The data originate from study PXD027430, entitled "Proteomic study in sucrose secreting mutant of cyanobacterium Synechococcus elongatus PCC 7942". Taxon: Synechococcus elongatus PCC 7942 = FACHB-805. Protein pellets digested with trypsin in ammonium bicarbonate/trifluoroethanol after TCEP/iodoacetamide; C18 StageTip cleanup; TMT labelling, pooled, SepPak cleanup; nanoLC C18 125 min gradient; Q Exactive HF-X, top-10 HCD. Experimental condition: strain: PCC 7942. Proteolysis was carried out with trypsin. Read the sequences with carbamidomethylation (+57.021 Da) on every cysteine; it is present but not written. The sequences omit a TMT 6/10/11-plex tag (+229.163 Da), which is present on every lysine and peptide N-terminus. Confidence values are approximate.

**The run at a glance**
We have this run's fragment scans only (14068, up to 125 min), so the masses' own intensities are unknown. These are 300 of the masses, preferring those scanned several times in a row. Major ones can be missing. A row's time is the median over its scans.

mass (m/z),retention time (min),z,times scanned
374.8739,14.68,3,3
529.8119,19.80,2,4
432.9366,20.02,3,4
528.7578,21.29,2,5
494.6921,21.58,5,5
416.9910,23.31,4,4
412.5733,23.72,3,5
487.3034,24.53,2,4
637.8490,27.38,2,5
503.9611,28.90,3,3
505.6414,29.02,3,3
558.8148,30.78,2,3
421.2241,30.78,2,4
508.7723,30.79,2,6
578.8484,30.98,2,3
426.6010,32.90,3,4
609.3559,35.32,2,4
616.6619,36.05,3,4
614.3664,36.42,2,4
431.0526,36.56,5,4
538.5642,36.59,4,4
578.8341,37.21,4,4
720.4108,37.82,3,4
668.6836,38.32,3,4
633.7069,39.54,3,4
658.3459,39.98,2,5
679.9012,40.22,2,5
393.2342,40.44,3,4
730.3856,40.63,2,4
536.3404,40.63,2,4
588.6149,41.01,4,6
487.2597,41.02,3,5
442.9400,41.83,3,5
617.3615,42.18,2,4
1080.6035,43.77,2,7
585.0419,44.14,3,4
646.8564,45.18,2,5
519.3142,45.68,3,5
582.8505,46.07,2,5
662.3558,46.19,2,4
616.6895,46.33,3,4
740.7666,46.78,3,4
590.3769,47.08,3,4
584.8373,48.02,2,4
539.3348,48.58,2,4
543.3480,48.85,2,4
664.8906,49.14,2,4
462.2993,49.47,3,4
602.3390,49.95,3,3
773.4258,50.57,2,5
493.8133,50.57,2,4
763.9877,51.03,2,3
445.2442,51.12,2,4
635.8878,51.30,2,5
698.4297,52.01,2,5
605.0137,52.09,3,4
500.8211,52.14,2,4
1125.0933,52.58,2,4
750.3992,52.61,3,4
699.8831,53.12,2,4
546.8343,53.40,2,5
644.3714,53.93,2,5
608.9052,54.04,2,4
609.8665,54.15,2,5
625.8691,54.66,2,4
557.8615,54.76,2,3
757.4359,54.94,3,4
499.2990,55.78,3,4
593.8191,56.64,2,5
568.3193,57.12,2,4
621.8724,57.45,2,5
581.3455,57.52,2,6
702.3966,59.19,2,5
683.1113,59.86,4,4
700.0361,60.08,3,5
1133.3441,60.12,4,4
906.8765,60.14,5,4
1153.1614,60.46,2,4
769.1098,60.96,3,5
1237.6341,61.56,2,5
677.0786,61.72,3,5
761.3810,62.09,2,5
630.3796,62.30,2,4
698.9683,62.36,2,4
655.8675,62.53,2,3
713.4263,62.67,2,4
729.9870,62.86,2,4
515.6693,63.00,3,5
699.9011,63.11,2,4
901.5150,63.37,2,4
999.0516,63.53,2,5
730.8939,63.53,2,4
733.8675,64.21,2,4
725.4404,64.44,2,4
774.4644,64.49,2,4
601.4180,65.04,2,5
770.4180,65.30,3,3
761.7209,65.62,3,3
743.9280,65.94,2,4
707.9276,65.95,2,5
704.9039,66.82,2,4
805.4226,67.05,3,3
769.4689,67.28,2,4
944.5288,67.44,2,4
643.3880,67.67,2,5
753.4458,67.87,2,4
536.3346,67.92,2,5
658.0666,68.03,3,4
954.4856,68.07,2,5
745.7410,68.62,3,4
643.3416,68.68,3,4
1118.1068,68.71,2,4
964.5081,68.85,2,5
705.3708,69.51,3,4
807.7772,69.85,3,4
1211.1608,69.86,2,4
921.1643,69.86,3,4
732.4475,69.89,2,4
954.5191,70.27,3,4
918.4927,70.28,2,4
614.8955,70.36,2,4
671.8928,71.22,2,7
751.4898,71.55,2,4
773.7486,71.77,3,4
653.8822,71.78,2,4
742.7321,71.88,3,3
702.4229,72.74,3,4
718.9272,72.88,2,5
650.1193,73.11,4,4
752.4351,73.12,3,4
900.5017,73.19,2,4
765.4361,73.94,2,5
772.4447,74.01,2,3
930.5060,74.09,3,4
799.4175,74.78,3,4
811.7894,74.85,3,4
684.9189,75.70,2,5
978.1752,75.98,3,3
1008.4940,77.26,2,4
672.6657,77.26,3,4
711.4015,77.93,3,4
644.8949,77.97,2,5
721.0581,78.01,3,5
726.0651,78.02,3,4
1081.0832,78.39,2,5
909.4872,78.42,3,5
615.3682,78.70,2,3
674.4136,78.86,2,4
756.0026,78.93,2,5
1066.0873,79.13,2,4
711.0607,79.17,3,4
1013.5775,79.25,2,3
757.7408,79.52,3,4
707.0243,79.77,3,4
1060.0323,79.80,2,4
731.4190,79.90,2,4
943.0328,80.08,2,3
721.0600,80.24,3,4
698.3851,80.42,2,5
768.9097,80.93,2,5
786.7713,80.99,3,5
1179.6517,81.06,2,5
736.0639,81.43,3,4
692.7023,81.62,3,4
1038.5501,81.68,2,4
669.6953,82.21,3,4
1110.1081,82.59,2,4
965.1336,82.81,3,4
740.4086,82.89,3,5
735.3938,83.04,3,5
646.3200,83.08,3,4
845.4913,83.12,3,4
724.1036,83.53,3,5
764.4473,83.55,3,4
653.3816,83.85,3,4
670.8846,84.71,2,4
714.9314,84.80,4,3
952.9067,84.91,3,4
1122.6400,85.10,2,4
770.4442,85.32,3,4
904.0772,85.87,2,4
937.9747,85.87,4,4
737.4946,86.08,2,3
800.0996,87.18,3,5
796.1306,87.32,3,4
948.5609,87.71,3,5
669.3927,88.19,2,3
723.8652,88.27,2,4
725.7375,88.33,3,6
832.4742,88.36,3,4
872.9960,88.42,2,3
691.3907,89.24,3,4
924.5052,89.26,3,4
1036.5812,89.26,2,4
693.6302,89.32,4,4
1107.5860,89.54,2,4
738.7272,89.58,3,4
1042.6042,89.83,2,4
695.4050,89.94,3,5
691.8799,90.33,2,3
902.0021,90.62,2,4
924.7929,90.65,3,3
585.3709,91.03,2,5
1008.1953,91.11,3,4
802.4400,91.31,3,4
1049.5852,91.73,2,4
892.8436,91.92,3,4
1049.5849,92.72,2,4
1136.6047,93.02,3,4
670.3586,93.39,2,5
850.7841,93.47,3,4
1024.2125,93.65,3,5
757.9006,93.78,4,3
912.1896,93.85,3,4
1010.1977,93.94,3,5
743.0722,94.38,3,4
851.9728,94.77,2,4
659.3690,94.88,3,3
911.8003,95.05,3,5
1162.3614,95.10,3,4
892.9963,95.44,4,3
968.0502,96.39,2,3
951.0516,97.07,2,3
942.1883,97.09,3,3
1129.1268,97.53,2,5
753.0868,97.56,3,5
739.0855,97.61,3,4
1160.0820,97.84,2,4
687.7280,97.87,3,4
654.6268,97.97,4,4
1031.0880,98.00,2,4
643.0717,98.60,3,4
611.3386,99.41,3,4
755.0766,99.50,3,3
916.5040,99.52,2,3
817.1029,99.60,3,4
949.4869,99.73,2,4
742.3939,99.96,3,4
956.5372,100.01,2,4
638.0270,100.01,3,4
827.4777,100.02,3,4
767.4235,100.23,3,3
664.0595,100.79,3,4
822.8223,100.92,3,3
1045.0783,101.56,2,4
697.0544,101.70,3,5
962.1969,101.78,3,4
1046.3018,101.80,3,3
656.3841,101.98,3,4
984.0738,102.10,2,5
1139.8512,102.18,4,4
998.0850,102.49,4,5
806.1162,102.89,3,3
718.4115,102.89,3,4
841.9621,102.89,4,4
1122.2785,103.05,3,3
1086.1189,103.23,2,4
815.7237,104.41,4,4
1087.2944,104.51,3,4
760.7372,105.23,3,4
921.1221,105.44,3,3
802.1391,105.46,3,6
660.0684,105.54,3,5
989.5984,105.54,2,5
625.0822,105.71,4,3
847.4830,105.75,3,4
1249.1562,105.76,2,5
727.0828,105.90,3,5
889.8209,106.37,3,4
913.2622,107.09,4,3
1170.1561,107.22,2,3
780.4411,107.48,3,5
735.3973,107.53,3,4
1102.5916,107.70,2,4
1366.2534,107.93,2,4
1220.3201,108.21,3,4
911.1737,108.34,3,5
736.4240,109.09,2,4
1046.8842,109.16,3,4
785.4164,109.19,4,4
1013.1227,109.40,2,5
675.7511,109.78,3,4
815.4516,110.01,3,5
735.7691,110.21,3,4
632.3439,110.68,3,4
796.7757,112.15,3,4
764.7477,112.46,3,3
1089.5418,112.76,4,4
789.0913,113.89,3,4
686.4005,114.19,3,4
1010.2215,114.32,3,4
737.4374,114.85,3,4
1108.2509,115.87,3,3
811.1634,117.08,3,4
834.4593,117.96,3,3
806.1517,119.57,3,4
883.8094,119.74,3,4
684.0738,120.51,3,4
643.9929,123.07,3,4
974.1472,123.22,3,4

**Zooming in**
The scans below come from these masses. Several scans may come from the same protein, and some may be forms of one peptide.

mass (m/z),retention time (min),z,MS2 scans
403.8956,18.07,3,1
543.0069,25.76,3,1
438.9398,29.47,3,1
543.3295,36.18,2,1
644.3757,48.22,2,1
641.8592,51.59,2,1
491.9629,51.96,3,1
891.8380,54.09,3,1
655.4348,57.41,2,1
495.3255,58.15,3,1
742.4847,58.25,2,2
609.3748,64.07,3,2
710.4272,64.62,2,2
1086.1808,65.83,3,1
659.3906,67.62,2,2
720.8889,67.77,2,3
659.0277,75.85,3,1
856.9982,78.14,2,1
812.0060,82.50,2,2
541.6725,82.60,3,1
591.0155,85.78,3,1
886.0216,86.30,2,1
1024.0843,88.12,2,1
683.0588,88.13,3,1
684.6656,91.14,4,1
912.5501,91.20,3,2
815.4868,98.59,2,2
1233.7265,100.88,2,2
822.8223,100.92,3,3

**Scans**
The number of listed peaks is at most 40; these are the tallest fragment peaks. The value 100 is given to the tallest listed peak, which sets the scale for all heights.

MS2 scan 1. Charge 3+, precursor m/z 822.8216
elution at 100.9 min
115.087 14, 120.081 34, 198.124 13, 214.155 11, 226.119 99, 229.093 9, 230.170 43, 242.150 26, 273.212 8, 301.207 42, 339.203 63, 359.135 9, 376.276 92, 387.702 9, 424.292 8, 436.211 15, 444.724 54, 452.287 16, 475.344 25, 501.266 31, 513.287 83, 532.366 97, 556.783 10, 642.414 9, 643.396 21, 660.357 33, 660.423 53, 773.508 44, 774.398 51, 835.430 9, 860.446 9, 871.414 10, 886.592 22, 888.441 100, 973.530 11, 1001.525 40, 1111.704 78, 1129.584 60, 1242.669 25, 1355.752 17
Annotated peaks:
376.276  y1 +K
475.344  y2 +V
532.366  y3 +G
660.423  y4 +Q
773.508  y5 +L
886.592  y6 +L
1111.704  y8 +PQ
301.207  b1 +A
513.287  b3 +PD
660.357  b4 +F
774.398  b5 +N
888.441  b6 +N
1001.525  b7 +L
1129.584  b8 +Q
1242.669  b9 +I
1355.752  b10 +L
642.414  y4-18
643.396  y4-17
871.414  b6-17
273.212  a1
860.446  a6
973.530  a7
198.124  internal PQ-28
214.155  internal LQ-28
226.119  internal PQ
229.093  internal NN
242.150  internal LQ
339.203  internal LPQ
452.287  internal QILP
120.081  imm F
230.170  intact tag
Peptide candidates:
1. APDFNNLQILPQLLQGVK 99%

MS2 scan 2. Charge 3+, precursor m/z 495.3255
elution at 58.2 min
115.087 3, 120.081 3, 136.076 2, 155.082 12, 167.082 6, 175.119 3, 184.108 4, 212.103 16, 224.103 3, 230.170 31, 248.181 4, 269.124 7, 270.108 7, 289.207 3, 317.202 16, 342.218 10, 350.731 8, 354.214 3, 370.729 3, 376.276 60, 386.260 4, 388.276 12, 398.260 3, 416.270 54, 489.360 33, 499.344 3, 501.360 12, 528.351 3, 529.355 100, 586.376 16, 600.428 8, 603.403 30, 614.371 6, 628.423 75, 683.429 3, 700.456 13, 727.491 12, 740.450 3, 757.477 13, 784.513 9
Annotated peaks:
376.276  y1 +K
489.360  y2 +L
603.403  y3 +N
700.456  y4 +P
350.731  y4^2
757.477  y5 +G
317.202  b1 +S
416.270  b2 +V
529.355  b3 +I
628.423  b4 +V
727.491  b5 +V
784.513  b6 +G
586.376  y3-17
683.429  y4-17
342.218  y4-17^2
740.450  y5-17
370.729  y5-17^2
398.260  b2-18
289.207  a1
388.276  a2
501.360  a3
600.428  a4
155.082  internal GP
184.108  internal PN-28
212.103  internal PN
269.124  internal GPN
230.170  intact tag
Peptide candidates:
1. SVIVVGPNLK 99%

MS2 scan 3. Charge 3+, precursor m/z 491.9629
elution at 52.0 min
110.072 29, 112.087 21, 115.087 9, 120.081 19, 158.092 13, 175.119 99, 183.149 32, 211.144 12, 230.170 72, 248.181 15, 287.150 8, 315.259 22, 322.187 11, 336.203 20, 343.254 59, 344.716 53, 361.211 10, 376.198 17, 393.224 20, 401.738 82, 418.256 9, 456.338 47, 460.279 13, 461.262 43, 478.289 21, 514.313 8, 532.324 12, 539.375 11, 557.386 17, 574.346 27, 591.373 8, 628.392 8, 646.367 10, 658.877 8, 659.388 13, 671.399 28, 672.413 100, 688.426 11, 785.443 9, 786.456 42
Annotated peaks:
175.119  y1 +R
478.289  y3 +FR
591.373  y4 +I
688.426  y5 +P
344.716  y5^2
401.738  y6^2 +N
343.254  b1 +L
456.338  b2 +I
557.386  b3 +T
672.413  b4 +D
786.456  b5 +N
158.092  y1-17
460.279  y3-18
461.262  y3-17
574.346  y4-17
671.399  y5-17
336.203  y5-17^2
785.443  y6-17
393.224  y6-17^2
539.375  b3-18
315.259  a1
183.149  internal PI-28
211.144  internal PI
514.313  internal PIFR
112.087  imm R-17
120.081  imm F
230.170  intact tag
Peptide candidates:
1. LITDNPIFRR 99%

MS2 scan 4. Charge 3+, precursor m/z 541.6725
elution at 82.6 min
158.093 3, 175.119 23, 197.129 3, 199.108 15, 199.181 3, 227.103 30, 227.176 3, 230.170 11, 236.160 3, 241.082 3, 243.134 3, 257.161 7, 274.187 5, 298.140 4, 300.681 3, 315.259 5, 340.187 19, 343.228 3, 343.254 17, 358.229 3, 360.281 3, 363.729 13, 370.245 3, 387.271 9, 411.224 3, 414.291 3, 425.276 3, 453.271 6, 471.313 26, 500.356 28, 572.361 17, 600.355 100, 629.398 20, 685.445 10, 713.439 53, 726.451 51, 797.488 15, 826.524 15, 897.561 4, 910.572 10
Annotated peaks:
175.119  y1 +R
274.187  y2 +V
387.271  y3 +I
500.356  y4 +I
629.398  y5 +E
726.451  y6 +P
363.729  y6^2
797.488  y7 +A
910.572  y8 +L
343.254  b1 +L
471.313  b2 +Q
600.355  b3 +E
713.439  b4 +I
826.524  b5 +L
897.561  b6 +A
158.093  y1-17
257.161  y2-17
370.245  y3-17
315.259  a1
572.361  a3
685.445  a4
199.108  internal PE-28
199.181  internal IL-28
227.103  internal PE
227.176  internal IL
243.134  internal EI
298.140  internal APE
340.187  internal PEI
411.224  internal LAPE
453.271  internal PEII
230.170  intact tag
Peptide candidates:
1. LQEILAPEIIVR 99%

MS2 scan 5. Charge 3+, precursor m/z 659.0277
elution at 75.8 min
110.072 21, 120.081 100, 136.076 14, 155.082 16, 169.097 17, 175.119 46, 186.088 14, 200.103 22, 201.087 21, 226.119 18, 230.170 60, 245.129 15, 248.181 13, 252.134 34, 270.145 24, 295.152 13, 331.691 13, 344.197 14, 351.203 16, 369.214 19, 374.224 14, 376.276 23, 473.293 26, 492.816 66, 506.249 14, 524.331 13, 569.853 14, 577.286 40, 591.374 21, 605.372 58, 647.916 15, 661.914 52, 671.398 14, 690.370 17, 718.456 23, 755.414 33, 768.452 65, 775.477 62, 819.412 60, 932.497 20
Annotated peaks:
175.119  y1 +R
524.331  y4 +VIH
671.398  y5 +F
768.452  y6 +P
506.249  b2 +EM[Oxidation]
577.286  b3 +A
690.370  b4 +I
819.412  b5 +E
932.497  b6 +L
295.152  y2-17
755.414  b5-64
344.197  internal PFV
110.072  imm H
120.081  imm F
230.170  intact tag
Peptide candidates:
1. EM[Oxidation]AIELFQPFVIHR 99%

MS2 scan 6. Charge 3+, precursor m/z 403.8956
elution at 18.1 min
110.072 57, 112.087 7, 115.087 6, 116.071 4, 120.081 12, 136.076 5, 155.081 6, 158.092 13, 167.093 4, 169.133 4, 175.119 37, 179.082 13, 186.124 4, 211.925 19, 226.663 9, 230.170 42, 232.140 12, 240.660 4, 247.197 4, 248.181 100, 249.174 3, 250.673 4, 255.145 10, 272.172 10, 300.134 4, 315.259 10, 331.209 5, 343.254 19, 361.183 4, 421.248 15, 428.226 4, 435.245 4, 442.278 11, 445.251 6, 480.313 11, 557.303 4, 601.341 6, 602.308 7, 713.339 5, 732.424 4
Annotated peaks:
175.119  y1 +R
272.172  y2 +P
442.278  y4 +GL
602.308  y5 +C
343.254  b1 +I
480.313  b2 +H
240.660  b2^2
158.092  y1-17
255.145  y2-17
713.339  y6-17
315.259  a1
110.072  imm H
112.087  imm R-17
230.170  intact tag
Peptide candidates:
1. IHQCGLPR 99%

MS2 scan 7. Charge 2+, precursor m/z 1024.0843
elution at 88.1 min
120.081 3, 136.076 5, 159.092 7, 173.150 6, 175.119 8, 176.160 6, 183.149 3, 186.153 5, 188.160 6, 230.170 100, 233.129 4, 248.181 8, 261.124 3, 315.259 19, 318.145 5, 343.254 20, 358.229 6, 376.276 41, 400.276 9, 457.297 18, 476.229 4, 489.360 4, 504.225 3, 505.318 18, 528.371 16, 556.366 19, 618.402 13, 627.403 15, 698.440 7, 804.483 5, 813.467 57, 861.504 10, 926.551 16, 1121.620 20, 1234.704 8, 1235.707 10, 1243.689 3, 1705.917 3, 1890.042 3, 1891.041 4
Annotated peaks:
376.276  y1 +K
505.318  y2 +E
618.402  y3 +L
804.483  y4 +W
861.504  y5 +G
1121.620  y7 +PY
1234.704  y8 +L
343.254  b1 +I
400.276  b2 +G
457.297  b3 +G
556.366  b4 +V
627.403  b5 +A
698.440  b6 +A
813.467  b7 +D
926.551  b8 +L
1243.689  b11 +PYG
315.259  a1
528.371  a4
233.129  internal PY-28
261.124  internal PY
318.145  internal PYG
504.225  internal PYGW
136.076  imm Y
159.092  imm W
230.170  intact tag
1235.707  y8 M+1
Peptide candidates:
1. IGGVAADLPYGWLEK 99%

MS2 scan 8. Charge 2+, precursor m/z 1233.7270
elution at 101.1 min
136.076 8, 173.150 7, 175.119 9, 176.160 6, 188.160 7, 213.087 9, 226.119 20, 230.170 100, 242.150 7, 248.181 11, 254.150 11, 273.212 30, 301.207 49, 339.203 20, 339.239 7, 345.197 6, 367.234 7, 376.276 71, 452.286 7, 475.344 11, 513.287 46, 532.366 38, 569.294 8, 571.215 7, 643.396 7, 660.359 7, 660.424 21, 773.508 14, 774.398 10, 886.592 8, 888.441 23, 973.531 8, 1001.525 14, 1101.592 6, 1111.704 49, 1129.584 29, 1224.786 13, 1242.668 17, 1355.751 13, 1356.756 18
The same neutral mass as scan 1, at another charge and at about the same time. Recurring here: that scan's b10, y1, y2, y3, y4, y5, y6 and y8.
Annotated peaks:
376.276  y1 +K
475.344  y2 +V
532.366  y3 +G
660.424  y4 +Q
773.508  y5 +L
886.592  y6 +L
1111.704  y8 +PQ
1224.786  y9 +L
301.207  b1 +A
513.287  b3 +PD
660.359  b4 +F
774.398  b5 +N
888.441  b6 +N
1001.525  b7 +L
1129.584  b8 +Q
1242.668  b9 +I
1355.751  b10 +L
643.396  y4-17
273.212  a1
973.531  a7
1101.592  a8
213.087  internal PD
226.119  internal PQ
242.150  internal LQ
339.203  internal LPQ
452.286  internal QILP
230.170  intact tag
1356.756  b10 M+1
Peptide candidates:
1. APDFNNLQILPQLLQGVK 99%

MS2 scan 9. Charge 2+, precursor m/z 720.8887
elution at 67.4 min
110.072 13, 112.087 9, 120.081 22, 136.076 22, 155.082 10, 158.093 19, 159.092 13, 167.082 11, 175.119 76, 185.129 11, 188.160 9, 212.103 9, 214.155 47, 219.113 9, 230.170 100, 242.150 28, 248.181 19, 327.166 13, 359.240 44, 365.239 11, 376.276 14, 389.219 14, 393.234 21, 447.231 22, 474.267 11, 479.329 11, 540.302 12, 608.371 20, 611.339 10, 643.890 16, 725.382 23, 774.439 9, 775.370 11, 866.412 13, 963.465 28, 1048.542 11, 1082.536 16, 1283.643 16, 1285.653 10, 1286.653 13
Annotated peaks:
175.119  y1 +R
359.240  y3 +AI
474.267  y4 +D
1048.542  y9
393.234  b1 +Y
540.302  b2 +F
611.339  b3 +A
725.382  b4 +N
1082.536  b7 +LED
158.093  y1-17
365.239  a1
112.087  imm R-17
120.081  imm F
136.076  imm Y
230.170  intact tag
Peptide candidates:
1. YFANLEDAIR 99%

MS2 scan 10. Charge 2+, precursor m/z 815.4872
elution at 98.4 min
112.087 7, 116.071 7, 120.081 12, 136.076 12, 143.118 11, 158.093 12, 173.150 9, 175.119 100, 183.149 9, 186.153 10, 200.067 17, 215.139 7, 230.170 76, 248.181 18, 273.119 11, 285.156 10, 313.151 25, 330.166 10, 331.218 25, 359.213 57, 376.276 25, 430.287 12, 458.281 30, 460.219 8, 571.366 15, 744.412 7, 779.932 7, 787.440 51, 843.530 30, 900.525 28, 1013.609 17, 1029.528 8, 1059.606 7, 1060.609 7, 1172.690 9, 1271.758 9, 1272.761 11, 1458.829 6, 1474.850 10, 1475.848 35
Annotated peaks:
175.119  y1 +R
1272.761  y11
158.093  y1-17
1029.528  y9-17
112.087  imm R-17
120.081  imm F
230.170  intact tag
Peptide candidates:
1. QLISPEALRAFR 25%
2. LITDNPIFRRR 10%
More than one sequence is compatible with the scan.

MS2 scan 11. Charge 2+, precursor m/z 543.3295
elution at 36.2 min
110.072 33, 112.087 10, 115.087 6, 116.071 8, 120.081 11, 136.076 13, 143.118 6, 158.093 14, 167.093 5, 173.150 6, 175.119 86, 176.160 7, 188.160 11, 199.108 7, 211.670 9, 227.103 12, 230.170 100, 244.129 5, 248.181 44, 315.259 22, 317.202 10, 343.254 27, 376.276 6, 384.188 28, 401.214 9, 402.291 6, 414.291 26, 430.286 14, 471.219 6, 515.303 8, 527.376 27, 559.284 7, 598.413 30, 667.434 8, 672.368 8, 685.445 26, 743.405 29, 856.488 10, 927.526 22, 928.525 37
Annotated peaks:
175.119  y1 +R
401.214  y3 +PE
559.284  y5 +AS
672.368  y6 +L
743.405  y7 +A
343.254  b1 +I
414.291  b2 +A
527.376  b3 +L
598.413  b4 +A
685.445  b5 +S
158.093  y1-17
384.188  y3-17
471.219  y4-17
667.434  b5-18
315.259  a1
199.108  internal PE-28
227.103  internal PE
112.087  imm R-17
230.170  intact tag
Peptide candidates:
1. IALASPER 99%

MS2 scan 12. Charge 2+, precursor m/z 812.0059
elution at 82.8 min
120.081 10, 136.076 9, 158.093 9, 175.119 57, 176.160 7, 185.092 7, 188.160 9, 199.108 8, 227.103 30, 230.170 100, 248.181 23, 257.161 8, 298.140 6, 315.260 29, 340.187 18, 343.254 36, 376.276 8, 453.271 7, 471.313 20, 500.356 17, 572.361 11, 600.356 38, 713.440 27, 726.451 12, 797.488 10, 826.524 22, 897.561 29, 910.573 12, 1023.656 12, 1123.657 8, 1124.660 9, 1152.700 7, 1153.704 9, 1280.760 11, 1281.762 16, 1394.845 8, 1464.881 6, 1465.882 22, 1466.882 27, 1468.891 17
The same neutral mass as scan 4, at another charge and at about the same time. Recurring here: that scan's b4, b5, b6, y1, y4, y6, y7 and y8.
Annotated peaks:
175.119  y1 +R
500.356  y4 +IIV
726.451  y6 +PE
797.488  y7 +A
910.573  y8 +L
1023.656  y9 +I
1152.700  y10 +E
1280.760  y11 +Q
343.254  b1 +L
471.313  b2 +Q
600.356  b3 +E
713.440  b4 +I
826.524  b5 +L
897.561  b6 +A
1123.657  b8 +PE
158.093  y1-17
257.161  y2-17
315.260  a1
572.361  a3
199.108  internal PE-28
227.103  internal PE
298.140  internal APE
340.187  internal PEI
453.271  internal PEII
230.170  intact tag
1124.660  b8 M+1
1153.704  y10 M+1
1281.762  y11 M+1
Peptide candidates:
1. LQEILAPEIIVR 99%

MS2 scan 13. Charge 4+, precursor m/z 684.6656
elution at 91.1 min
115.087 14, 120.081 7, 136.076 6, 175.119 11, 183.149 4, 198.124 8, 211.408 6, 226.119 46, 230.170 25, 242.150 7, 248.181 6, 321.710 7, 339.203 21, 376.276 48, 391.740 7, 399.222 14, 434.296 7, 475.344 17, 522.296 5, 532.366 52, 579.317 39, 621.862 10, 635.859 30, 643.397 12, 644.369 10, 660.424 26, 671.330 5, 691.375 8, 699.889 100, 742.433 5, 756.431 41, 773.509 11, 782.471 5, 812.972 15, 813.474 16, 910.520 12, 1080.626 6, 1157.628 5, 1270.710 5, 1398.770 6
Compared with scan 1, the neutral mass is about 269.19 Da heavier. Shared peaks include that scan's y1, y2, y3, y4 and y5. Moved by the same mass: scan 1's b3 to 782.471 (b5 here), b6 to 1157.628 (b8 here), b7 to 1270.710 (b9 here), b8 to 1398.770 (b10 here).
Annotated peaks:
376.276  y1 +K
475.344  y2 +V
532.366  y3 +G
660.424  y4 +Q
773.509  y5 +L
782.471  b5
391.740  b5^2
522.296  b7^2 +FN
1157.628  b8 +N
579.317  b8^2
1270.710  b9 +L
635.859  b9^2
1398.770  b10 +Q
699.889  b10^2
756.431  b11^2 +I
812.972  b12^2 +L
643.397  y4-17
691.375  b10-17^2
198.124  internal PQ-28
226.119  internal PQ
242.150  internal LQ
339.203  internal LPQ
120.081  imm F
230.170  intact tag
813.474  b12^2 M+1
Peptide candidates:
1. IRAPDFNNLQILPQLLQGVK 99%

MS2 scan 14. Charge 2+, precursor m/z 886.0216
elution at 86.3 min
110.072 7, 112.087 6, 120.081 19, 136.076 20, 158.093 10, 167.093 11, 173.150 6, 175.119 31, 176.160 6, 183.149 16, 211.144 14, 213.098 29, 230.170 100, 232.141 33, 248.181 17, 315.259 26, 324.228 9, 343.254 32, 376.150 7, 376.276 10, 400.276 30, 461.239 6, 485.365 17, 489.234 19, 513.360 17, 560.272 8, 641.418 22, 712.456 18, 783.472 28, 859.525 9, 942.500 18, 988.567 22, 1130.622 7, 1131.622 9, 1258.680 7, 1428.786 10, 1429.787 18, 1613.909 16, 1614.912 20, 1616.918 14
Annotated peaks:
175.119  y1 +R
232.141  y2 +G
783.472  y7
1130.622  y10 +AFE
1258.680  y11 +Q
1428.786  y13 +GI
343.254  b1 +L
400.276  b2 +G
513.360  b3 +I
641.418  b4 +Q
712.456  b5 +A
859.525  b6 +F
988.567  b7 +E
158.093  y1-17
315.259  a1
485.365  a3
183.149  internal PI-28
211.144  internal PI
324.228  internal PIL
112.087  imm R-17
120.081  imm F
230.170  intact tag
1131.622  y10 M+1
Peptide candidates:
1. LGIQAFEPILVEGR 99%

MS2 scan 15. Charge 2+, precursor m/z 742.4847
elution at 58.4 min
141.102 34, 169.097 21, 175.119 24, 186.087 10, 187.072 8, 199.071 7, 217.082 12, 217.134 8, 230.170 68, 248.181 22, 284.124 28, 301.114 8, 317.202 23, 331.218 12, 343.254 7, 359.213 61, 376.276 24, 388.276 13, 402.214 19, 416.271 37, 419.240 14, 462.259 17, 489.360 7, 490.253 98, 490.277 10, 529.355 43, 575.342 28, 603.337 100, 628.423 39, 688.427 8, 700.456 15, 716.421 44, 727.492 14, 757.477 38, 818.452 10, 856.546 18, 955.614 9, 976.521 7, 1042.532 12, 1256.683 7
Same neutral mass as scan 2, at another charge and at about the same time. Recurring here: scan 2's b2, b3, b4, b5, y1, y2, y4 and y5.
Annotated peaks:
376.276  y1 +K
489.360  y2 +L
700.456  y4 +PN
757.477  y5 +G
856.546  y6 +V
955.614  y7 +V
317.202  b1 +S
416.271  b2 +V
529.355  b3 +I
628.423  b4 +V
727.492  b5 +V
388.276  a2
230.170  intact tag
Peptide candidates:
1. SVIVVGPNLK 99%

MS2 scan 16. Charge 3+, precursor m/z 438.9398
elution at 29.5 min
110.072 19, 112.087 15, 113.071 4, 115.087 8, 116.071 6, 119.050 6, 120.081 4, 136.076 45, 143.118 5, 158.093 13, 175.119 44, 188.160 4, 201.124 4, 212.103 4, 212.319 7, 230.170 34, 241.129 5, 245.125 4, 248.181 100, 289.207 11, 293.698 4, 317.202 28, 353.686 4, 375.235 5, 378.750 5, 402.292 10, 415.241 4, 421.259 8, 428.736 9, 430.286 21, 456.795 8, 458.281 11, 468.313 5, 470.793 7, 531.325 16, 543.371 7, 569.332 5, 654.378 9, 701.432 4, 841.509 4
Annotated peaks:
175.119  y1 +R
375.235  y3 +IS
531.325  y5 +GV
701.432  y7 +GI
841.509  b6
421.259  b6^2
470.793  b7^2 +V
158.093  y1-17
245.125  y2-17
468.313  b2-17
654.378  b4-17
112.087  imm R-17
230.170  intact tag
Peptide candidates:
1. RVEGIGVISR 99%

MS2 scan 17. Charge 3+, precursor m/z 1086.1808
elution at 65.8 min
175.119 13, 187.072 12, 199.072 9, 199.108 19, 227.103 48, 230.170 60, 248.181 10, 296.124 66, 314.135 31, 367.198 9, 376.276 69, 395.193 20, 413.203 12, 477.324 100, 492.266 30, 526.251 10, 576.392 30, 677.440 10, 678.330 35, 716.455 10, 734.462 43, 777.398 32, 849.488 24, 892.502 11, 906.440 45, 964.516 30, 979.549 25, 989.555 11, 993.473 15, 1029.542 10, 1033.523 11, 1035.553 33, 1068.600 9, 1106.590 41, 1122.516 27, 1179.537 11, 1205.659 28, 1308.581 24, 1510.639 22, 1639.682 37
Annotated peaks:
376.276  y1 +K
477.324  y2 +T
576.392  y3 +V
677.440  y4 +T
734.462  y5 +G
849.488  y6 +D
964.516  y7 +D
1035.553  y8 +A
1106.590  y9 +A
1205.659  y10 +V
492.266  b2 +FD
678.330  b4 +GE
777.398  b5 +V
906.440  b6 +E
993.473  b7 +S
1122.516  b8 +E
1179.537  b9 +G
1308.581  b10 +E
1510.639  b12 +SD
1639.682  b13 +E
716.455  y5-18
187.072  internal GE
199.108  internal EP-28
227.103  internal EP
296.124  internal PES-18
314.135  internal PES
413.203  internal PESV
230.170  intact tag
Peptide candidates:
1. FDGEVESEGESDEPESVVAADDGTVTK 99%

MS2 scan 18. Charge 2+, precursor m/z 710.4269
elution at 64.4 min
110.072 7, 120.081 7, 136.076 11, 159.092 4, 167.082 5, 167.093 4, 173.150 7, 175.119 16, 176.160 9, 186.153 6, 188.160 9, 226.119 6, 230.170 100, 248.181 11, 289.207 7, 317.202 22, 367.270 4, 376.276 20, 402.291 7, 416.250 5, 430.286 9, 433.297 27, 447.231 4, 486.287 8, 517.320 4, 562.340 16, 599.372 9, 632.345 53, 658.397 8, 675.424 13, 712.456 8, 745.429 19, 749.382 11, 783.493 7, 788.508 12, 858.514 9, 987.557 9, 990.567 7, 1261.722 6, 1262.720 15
Annotated peaks:
376.276  y1 +K
433.297  y2 +G
562.340  y3 +E
675.424  y4 +I
788.508  y5 +I
990.567  y7 +SD
317.202  b1 +S
430.286  b2 +L
517.320  b3 +S
632.345  b4 +D
745.429  b5 +I
858.514  b6 +I
987.557  b7 +E
658.397  y4-17
289.207  a1
402.291  a2
230.170  intact tag
Peptide candidates:
1. SLSDIIEGK 99%

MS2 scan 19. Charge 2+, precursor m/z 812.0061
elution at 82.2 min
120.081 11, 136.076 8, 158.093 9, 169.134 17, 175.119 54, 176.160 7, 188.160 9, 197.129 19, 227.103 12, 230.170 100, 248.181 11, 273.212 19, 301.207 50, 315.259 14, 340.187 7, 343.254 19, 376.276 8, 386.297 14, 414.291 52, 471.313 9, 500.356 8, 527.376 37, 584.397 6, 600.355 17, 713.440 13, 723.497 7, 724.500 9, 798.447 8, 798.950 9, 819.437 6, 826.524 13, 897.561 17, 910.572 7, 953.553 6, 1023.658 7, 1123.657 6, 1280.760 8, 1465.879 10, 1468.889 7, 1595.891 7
The same precursor as scan 12. The peaks in common include that scan's b5, b6, b8, y1, y4, y8, y9 and y11.
Annotated peaks:
175.119  y1 +R
500.356  y4 +IIV
910.572  y8
1023.658  y9 +I
1280.760  y11 +QE
343.254  b1 +L
471.313  b2 +Q
600.355  b3 +E
713.440  b4 +I
826.524  b5 +L
897.561  b6 +A
1123.657  b8 +PE
158.093  y1-17
315.259  a1
340.187  internal PEI
230.170  intact tag
Peptide candidates:
1. LQEILAPEIIVR 99%

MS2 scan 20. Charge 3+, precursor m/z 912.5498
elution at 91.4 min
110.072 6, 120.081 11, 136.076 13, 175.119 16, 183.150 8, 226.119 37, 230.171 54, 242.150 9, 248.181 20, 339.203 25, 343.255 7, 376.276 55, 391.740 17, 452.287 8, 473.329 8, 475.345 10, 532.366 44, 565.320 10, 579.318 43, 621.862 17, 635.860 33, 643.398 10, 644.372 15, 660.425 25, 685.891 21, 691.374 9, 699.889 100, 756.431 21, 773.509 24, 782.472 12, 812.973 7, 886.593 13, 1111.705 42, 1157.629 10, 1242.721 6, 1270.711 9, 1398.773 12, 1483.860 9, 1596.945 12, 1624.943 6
Same neutral mass as scan 13, at another charge and at about the same time. Shared peaks include scan 13's b10^2, b11^2, b12^2, y1, y2, y3, y4 and y5.
Annotated peaks:
376.276  y1 +K
475.345  y2 +V
532.366  y3 +G
660.425  y4 +Q
773.509  y5 +L
886.593  y6 +L
1111.705  y8 +PQ
343.255  b1 +I
782.472  b5
391.740  b5^2
1157.629  b8 +FNN
579.318  b8^2
1270.711  b9 +L
635.860  b9^2
1398.773  b10 +Q
699.889  b10^2
756.431  b11^2 +I
1624.943  b12 +L
812.973  b12^2
643.398  y4-17
691.374  b10-17^2
1242.721  a9
1596.945  a12
226.119  internal PQ
242.150  internal LQ
339.203  internal LPQ
452.287  internal QILP
120.081  imm F
230.171  intact tag
Peptide candidates:
1. IRAPDFNNLQILPQLLQGVK 99%

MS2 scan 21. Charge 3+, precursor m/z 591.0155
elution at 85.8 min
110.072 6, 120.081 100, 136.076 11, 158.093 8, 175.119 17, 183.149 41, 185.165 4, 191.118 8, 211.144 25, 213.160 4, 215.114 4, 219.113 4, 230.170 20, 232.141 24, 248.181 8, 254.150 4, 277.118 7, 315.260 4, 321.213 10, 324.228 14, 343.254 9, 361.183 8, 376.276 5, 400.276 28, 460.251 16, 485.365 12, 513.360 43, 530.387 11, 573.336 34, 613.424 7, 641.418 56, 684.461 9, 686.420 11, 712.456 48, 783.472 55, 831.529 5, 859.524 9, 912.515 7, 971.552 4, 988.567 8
Same neutral mass as scan 14, in a different charge state. Recurring here: that scan's b3, b4, b5, b6, b7, y1, y2 and y7.
Annotated peaks:
175.119  y1 +R
232.141  y2 +G
361.183  y3 +E
460.251  y4 +V
573.336  y5 +L
686.420  y6 +I
783.472  y7 +P
912.515  y8 +E
343.254  b1 +L
400.276  b2 +G
513.360  b3 +I
641.418  b4 +Q
712.456  b5 +A
859.524  b6 +F
988.567  b7 +E
158.093  y1-17
215.114  y2-17
315.260  a1
485.365  a3
613.424  a4
684.461  a5
831.529  a6
183.149  internal PI-28
185.165  internal LV-28
191.118  internal AF-28
211.144  internal PI
213.160  internal LV
219.113  internal AF
277.118  internal FE
324.228  internal PIL
120.081  imm F
230.170  intact tag
Peptide candidates:
1. LGIQAFEPILVEGR 99%

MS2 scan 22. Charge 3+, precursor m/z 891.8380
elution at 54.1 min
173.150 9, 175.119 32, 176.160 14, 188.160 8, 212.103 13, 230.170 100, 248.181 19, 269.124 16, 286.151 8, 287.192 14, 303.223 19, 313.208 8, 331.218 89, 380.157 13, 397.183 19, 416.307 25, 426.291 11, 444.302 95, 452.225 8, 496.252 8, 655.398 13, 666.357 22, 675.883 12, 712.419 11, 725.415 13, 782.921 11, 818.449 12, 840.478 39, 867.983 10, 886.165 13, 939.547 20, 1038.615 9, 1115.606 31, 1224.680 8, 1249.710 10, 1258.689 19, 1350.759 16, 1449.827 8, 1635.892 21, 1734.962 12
Annotated peaks:
175.119  y1 +R
452.225  y3 +NY
666.357  y5 +TI
1249.710  y8 +KPE
1350.759  y9 +T
675.883  y9^2
1449.827  y10 +V
725.415  y10^2
1635.892  y12 +GE
818.449  y12^2
1734.962  y13 +V
867.983  y13^2
1115.606  y18^2
331.218  b1 +T
444.302  b2 +L
655.398  b4 +PN
712.419  b5 +G
840.478  b6 +Q
939.547  b7 +V
1038.615  b8 +V
1224.680  b10 +GE
426.291  b2-18
303.223  a1
416.307  a2
886.165  prec-17^3
212.103  internal PN
269.124  internal PNG
397.183  internal PNGQ
496.252  internal PNGQV
230.170  intact tag
Peptide candidates:
1. TLPNGQVVGEVTKPETINYR 99%

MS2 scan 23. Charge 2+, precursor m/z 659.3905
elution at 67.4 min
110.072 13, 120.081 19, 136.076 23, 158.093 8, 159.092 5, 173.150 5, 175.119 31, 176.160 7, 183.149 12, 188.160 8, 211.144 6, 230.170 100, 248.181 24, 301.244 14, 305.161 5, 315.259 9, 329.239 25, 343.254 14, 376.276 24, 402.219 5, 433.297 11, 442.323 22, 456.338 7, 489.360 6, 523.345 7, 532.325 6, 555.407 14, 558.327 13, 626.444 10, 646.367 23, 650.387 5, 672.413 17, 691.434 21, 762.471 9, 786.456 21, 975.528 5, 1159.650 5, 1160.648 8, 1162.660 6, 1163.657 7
Compared with scan 3, this peptide measures about 156.10 Da lighter. The peaks in common include that scan's b1, b2, b4, b5 and y1. Shifted by that mass: scan 3's y5 to 532.325 (y4 here).
Annotated peaks:
175.119  y1 +R
532.325  y4 +PIF
646.367  y5 +N
975.528  y8 +ITD
343.254  b1 +L
456.338  b2 +I
672.413  b4 +TD
786.456  b5 +N
158.093  y1-17
305.161  y2-17
315.259  a1
650.387  prec-18^2
120.081  imm F
230.170  intact tag
Peptide candidates:
1. LITDNPIFR 99%
Probably mixed in: VLIAPAFK (2+), giving y1 376.276, b2 442.323, y2 523.345, b3 555.407, b4 626.444, y4 691.434, y5 762.471

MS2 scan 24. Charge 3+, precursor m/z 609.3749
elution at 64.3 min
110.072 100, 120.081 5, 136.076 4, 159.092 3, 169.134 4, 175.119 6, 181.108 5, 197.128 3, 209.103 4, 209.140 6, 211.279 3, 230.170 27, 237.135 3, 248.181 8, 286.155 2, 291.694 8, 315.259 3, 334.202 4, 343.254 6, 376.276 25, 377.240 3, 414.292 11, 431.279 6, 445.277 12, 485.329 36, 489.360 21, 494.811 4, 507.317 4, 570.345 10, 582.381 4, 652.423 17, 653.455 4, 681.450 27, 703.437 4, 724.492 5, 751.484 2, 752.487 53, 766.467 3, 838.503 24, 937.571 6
Annotated peaks:
376.276  y1 +K
489.360  y2 +L
652.423  y3 +Y
838.503  y4 +W
937.571  y5 +V
343.254  b1 +L
414.292  b2 +A
485.329  b3 +A
582.381  b4 +P
681.450  b5 +V
752.487  b6 +A
445.277  b7^2 +H
494.811  b8^2 +V
315.259  a1
653.455  a5
724.492  a6
169.134  internal PV-28
181.108  internal AH-28
197.128  internal PV
209.103  internal AH
209.140  internal HV-28
237.135  internal HV
286.155  internal VW
110.072  imm H
136.076  imm Y
159.092  imm W
230.170  intact tag
Peptide candidates:
1. LAAPVAHVWYLK 99%

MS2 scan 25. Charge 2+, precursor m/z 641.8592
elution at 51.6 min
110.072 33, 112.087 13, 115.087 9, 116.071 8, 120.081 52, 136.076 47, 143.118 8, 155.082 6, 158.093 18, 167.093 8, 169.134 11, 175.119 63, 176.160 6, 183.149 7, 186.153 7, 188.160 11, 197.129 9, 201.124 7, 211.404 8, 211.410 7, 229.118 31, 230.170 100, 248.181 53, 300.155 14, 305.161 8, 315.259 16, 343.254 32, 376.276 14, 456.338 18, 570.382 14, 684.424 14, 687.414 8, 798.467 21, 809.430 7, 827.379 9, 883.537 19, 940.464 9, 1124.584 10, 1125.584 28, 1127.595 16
Annotated peaks:
175.119  y1 +R
827.379  y6
940.464  y7 +I
343.254  b1 +L
456.338  b2 +I
570.382  b3 +N
684.424  b4 +N
798.467  b5 +N
158.093  y1-17
305.161  y2-17
315.259  a1
112.087  imm R-17
120.081  imm F
136.076  imm Y
230.170  intact tag
Peptide candidates:
1. LINNNYFR 99%

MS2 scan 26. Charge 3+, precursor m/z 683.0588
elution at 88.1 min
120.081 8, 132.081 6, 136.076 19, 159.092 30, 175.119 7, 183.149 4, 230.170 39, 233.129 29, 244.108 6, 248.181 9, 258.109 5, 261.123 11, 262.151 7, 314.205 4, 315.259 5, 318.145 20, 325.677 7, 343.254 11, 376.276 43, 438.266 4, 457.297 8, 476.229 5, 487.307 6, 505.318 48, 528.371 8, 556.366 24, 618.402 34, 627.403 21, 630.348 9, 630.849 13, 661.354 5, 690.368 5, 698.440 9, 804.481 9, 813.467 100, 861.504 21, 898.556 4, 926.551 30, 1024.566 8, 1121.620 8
Same neutral mass as scan 7, in a different charge state and at about the same time. Recurring here: scan 7's b7, b8, y1, y2, y3, y4, y5 and y7.
Annotated peaks:
376.276  y1 +K
505.318  y2 +E
618.402  y3 +L
804.481  y4 +W
861.504  y5 +G
1024.566  y6 +Y
1121.620  y7 +P
343.254  b1 +I
457.297  b3 +GG
556.366  b4 +V
627.403  b5 +A
698.440  b6 +A
813.467  b7 +D
926.551  b8 +L
487.307  y2-18
315.259  a1
528.371  a4
898.556  a8
233.129  internal PY-28
244.108  internal GW
258.109  internal AAD
261.123  internal PY
318.145  internal PYG
136.076  imm Y
159.092  imm W
230.170  intact tag
Peptide candidates:
1. IGGVAADLPYGWLEK 99%

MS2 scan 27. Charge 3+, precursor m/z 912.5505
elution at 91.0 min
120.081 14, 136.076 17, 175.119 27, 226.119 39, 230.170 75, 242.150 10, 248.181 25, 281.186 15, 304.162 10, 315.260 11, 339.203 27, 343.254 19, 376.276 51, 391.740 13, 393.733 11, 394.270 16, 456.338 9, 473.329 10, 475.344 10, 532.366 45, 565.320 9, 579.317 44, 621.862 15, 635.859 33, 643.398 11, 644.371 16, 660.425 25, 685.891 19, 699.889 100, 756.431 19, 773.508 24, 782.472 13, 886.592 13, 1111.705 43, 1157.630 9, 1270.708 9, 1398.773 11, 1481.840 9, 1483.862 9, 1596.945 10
The same precursor as scan 20 and at about the same time. Recurring here: that scan's b11^2, y1, y2, y3, y4, y5, y6 and y8.
Annotated peaks:
376.276  y1 +K
475.344  y2 +V
532.366  y3 +G
660.425  y4 +Q
773.508  y5 +L
886.592  y6 +L
1111.705  y8 +PQ
343.254  b1 +I
782.472  b5
391.740  b5^2
1157.630  b8 +FNN
579.317  b8^2
1270.708  b9 +L
635.859  b9^2
1398.773  b10 +Q
699.889  b10^2
756.431  b11^2 +I
643.398  y4-17
315.260  a1
226.119  internal PQ
242.150  internal LQ
339.203  internal LPQ
120.081  imm F
230.170  intact tag
Peptide candidates:
1. IRAPDFNNLQILPQLLQGVK 99%

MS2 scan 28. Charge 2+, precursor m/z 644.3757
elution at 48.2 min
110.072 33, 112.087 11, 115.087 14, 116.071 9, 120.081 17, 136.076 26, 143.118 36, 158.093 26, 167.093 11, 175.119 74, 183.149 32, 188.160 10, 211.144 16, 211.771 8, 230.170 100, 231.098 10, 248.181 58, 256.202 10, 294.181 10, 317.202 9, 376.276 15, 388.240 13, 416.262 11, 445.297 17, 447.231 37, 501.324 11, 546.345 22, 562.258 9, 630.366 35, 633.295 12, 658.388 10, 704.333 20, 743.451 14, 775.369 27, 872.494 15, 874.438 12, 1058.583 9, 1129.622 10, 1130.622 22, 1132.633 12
Annotated peaks:
175.119  y1 +R
416.262  y3 +QL
658.388  y5 +IE
317.202  b1 +S
388.240  b2 +A
501.324  b3 +L
630.366  b4 +E
743.451  b5 +I
872.494  b6 +E
158.093  y1-17
112.087  imm R-17
230.170  intact tag
Peptide candidates:
1. SALEIEQLR 99%

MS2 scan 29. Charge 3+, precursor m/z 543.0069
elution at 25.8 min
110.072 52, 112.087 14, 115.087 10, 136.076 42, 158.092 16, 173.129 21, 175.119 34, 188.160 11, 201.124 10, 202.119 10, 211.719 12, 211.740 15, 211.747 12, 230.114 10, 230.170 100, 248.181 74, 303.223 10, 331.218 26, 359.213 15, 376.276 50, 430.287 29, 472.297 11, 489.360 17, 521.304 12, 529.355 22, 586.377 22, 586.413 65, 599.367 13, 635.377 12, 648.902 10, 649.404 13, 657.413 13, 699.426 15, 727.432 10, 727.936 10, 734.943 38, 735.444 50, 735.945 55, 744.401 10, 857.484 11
Annotated peaks:
376.276  y1 +K
489.360  y2 +L
586.413  y3 +P
599.367  y9^2
648.902  y10^2 +V
331.218  b1 +T
430.287  b2 +V
529.355  b3 +V
586.377  b4 +G
657.413  b5 +A
521.304  b8^2 +NNR
303.223  a1
112.087  imm R-17
230.170  intact tag
649.404  y10^2 M+1
Peptide candidates:
1. TVVGANNRPLK 99%

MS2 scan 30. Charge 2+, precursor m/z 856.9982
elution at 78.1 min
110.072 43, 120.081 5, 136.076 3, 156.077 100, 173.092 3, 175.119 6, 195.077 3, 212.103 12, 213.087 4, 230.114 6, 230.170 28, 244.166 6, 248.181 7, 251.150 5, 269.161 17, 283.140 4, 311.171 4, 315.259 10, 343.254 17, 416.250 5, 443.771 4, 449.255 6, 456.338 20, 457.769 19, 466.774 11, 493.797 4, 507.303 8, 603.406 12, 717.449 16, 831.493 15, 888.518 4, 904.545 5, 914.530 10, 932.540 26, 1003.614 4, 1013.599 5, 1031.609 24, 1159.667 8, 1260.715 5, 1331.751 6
Annotated peaks:
156.077  y1 +H
269.161  y2 +I
343.254  b1 +I
456.338  b2 +L
603.406  b3 +F
717.449  b4 +N
831.493  b5 +N
932.540  b6 +T
1031.609  b7 +V
1159.667  b8 +Q
1260.715  b9 +T
1331.751  b10 +A
251.150  y2-18
914.530  b6-18
1013.599  b7-18
315.259  a1
904.545  a6
1003.614  a7
173.092  internal TA
212.103  internal QT-18
230.114  internal QT
110.072  imm H
120.081  imm F
230.170  intact tag
Peptide candidates:
1. ILFNNTVQTALIH 99%

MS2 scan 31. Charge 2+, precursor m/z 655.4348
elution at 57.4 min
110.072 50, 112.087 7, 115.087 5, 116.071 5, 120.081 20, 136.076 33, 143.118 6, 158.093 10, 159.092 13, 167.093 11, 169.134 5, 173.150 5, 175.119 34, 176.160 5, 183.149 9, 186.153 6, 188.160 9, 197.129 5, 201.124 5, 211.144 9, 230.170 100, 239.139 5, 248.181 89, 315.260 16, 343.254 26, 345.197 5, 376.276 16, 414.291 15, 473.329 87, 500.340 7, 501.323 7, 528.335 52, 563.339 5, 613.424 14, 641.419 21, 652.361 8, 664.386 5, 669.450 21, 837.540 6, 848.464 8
Annotated peaks:
376.276  y1 +K
473.329  y2 +P
669.450  y4 +PV
343.254  b1 +L
414.291  b2 +A
528.335  b3 +N
641.419  b4 +I
837.540  b6 +PV
315.260  a1
500.340  a3
613.424  a4
230.170  intact tag
Peptide candidates:
1. LANIPVPK 99%

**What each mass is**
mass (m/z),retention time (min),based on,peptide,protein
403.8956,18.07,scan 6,IHQCGLPR,rpoC1
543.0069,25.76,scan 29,TVVGANNRPLK,rpoC1
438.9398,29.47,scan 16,RVEGIGVISR,ndhH
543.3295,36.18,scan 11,IALASPER,rpoC1
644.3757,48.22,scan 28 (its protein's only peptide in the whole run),SALEIEQLR,DUF4168 domain-containing protein (Q31R81) (rests on one peptide)
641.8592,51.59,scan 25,LINNNYFR,ndhH
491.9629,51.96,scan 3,LITDNPIFRR,ndhH
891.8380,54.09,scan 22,TLPNGQVVGEVTKPETINYR,rpoC1
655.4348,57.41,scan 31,LANIPVPK,ndhH
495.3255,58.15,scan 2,SVIVVGPNLK,rpoC1
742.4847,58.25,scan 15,SVIVVGPNLK,rpoC1
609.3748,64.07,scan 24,LAAPVAHVWYLK,rpoC1
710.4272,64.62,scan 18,SLSDIIEGK,rpoC1
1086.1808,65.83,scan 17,FDGEVESEGESDEPESVVAADDGTVTK,rpoC1
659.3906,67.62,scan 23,LITDNPIFR,ndhH
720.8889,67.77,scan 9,YFANLEDAIR,rpoC1
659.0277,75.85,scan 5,EM[Oxidation]AIELFQPFVIHR,rpoC1
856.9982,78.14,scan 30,ILFNNTVQTALIH,rpoC1
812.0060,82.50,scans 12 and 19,LQEILAPEIIVR,rpoC1
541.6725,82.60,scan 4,LQEILAPEIIVR,rpoC1
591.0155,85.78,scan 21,LGIQAFEPILVEGR,rpoC1
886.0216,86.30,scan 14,LGIQAFEPILVEGR,rpoC1
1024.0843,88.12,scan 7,IGGVAADLPYGWLEK,ndhH
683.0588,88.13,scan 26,IGGVAADLPYGWLEK,ndhH
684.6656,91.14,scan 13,IRAPDFNNLQILPQLLQGVK,ndhH
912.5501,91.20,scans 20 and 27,IRAPDFNNLQILPQLLQGVK,ndhH
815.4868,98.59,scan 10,QLISPEALRAFR (only a guess),-
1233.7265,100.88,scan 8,APDFNNLQILPQLLQGVK,ndhH
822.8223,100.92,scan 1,APDFNNLQILPQLLQGVK,ndhH

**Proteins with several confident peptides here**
- Scans 1, 3, 7, 8, 13, 16, 20, 23, 25, 26, 27 and 31: 8 peptides of NAD(P)H-quinone oxidoreductase subunit H (ndhH, Q31ME6). These scans cover residues 89-96, 153-175, 193-212 and 355-374 of its 394 residues.
- Scans 2, 4, 5, 6, 9, 11, 12, 14, 15, 17, 18, 19, 21, 22, 24, 29 and 30: 13 peptides of DNA-directed RNA polymerase subunit gamma (rpoC1, P42079). These scans cover residues 13-20, 28-47, 107-118, 288-299, 321-340, 359-390, 438-451, 533-542, 559-585 and 612-624 of its 624 residues.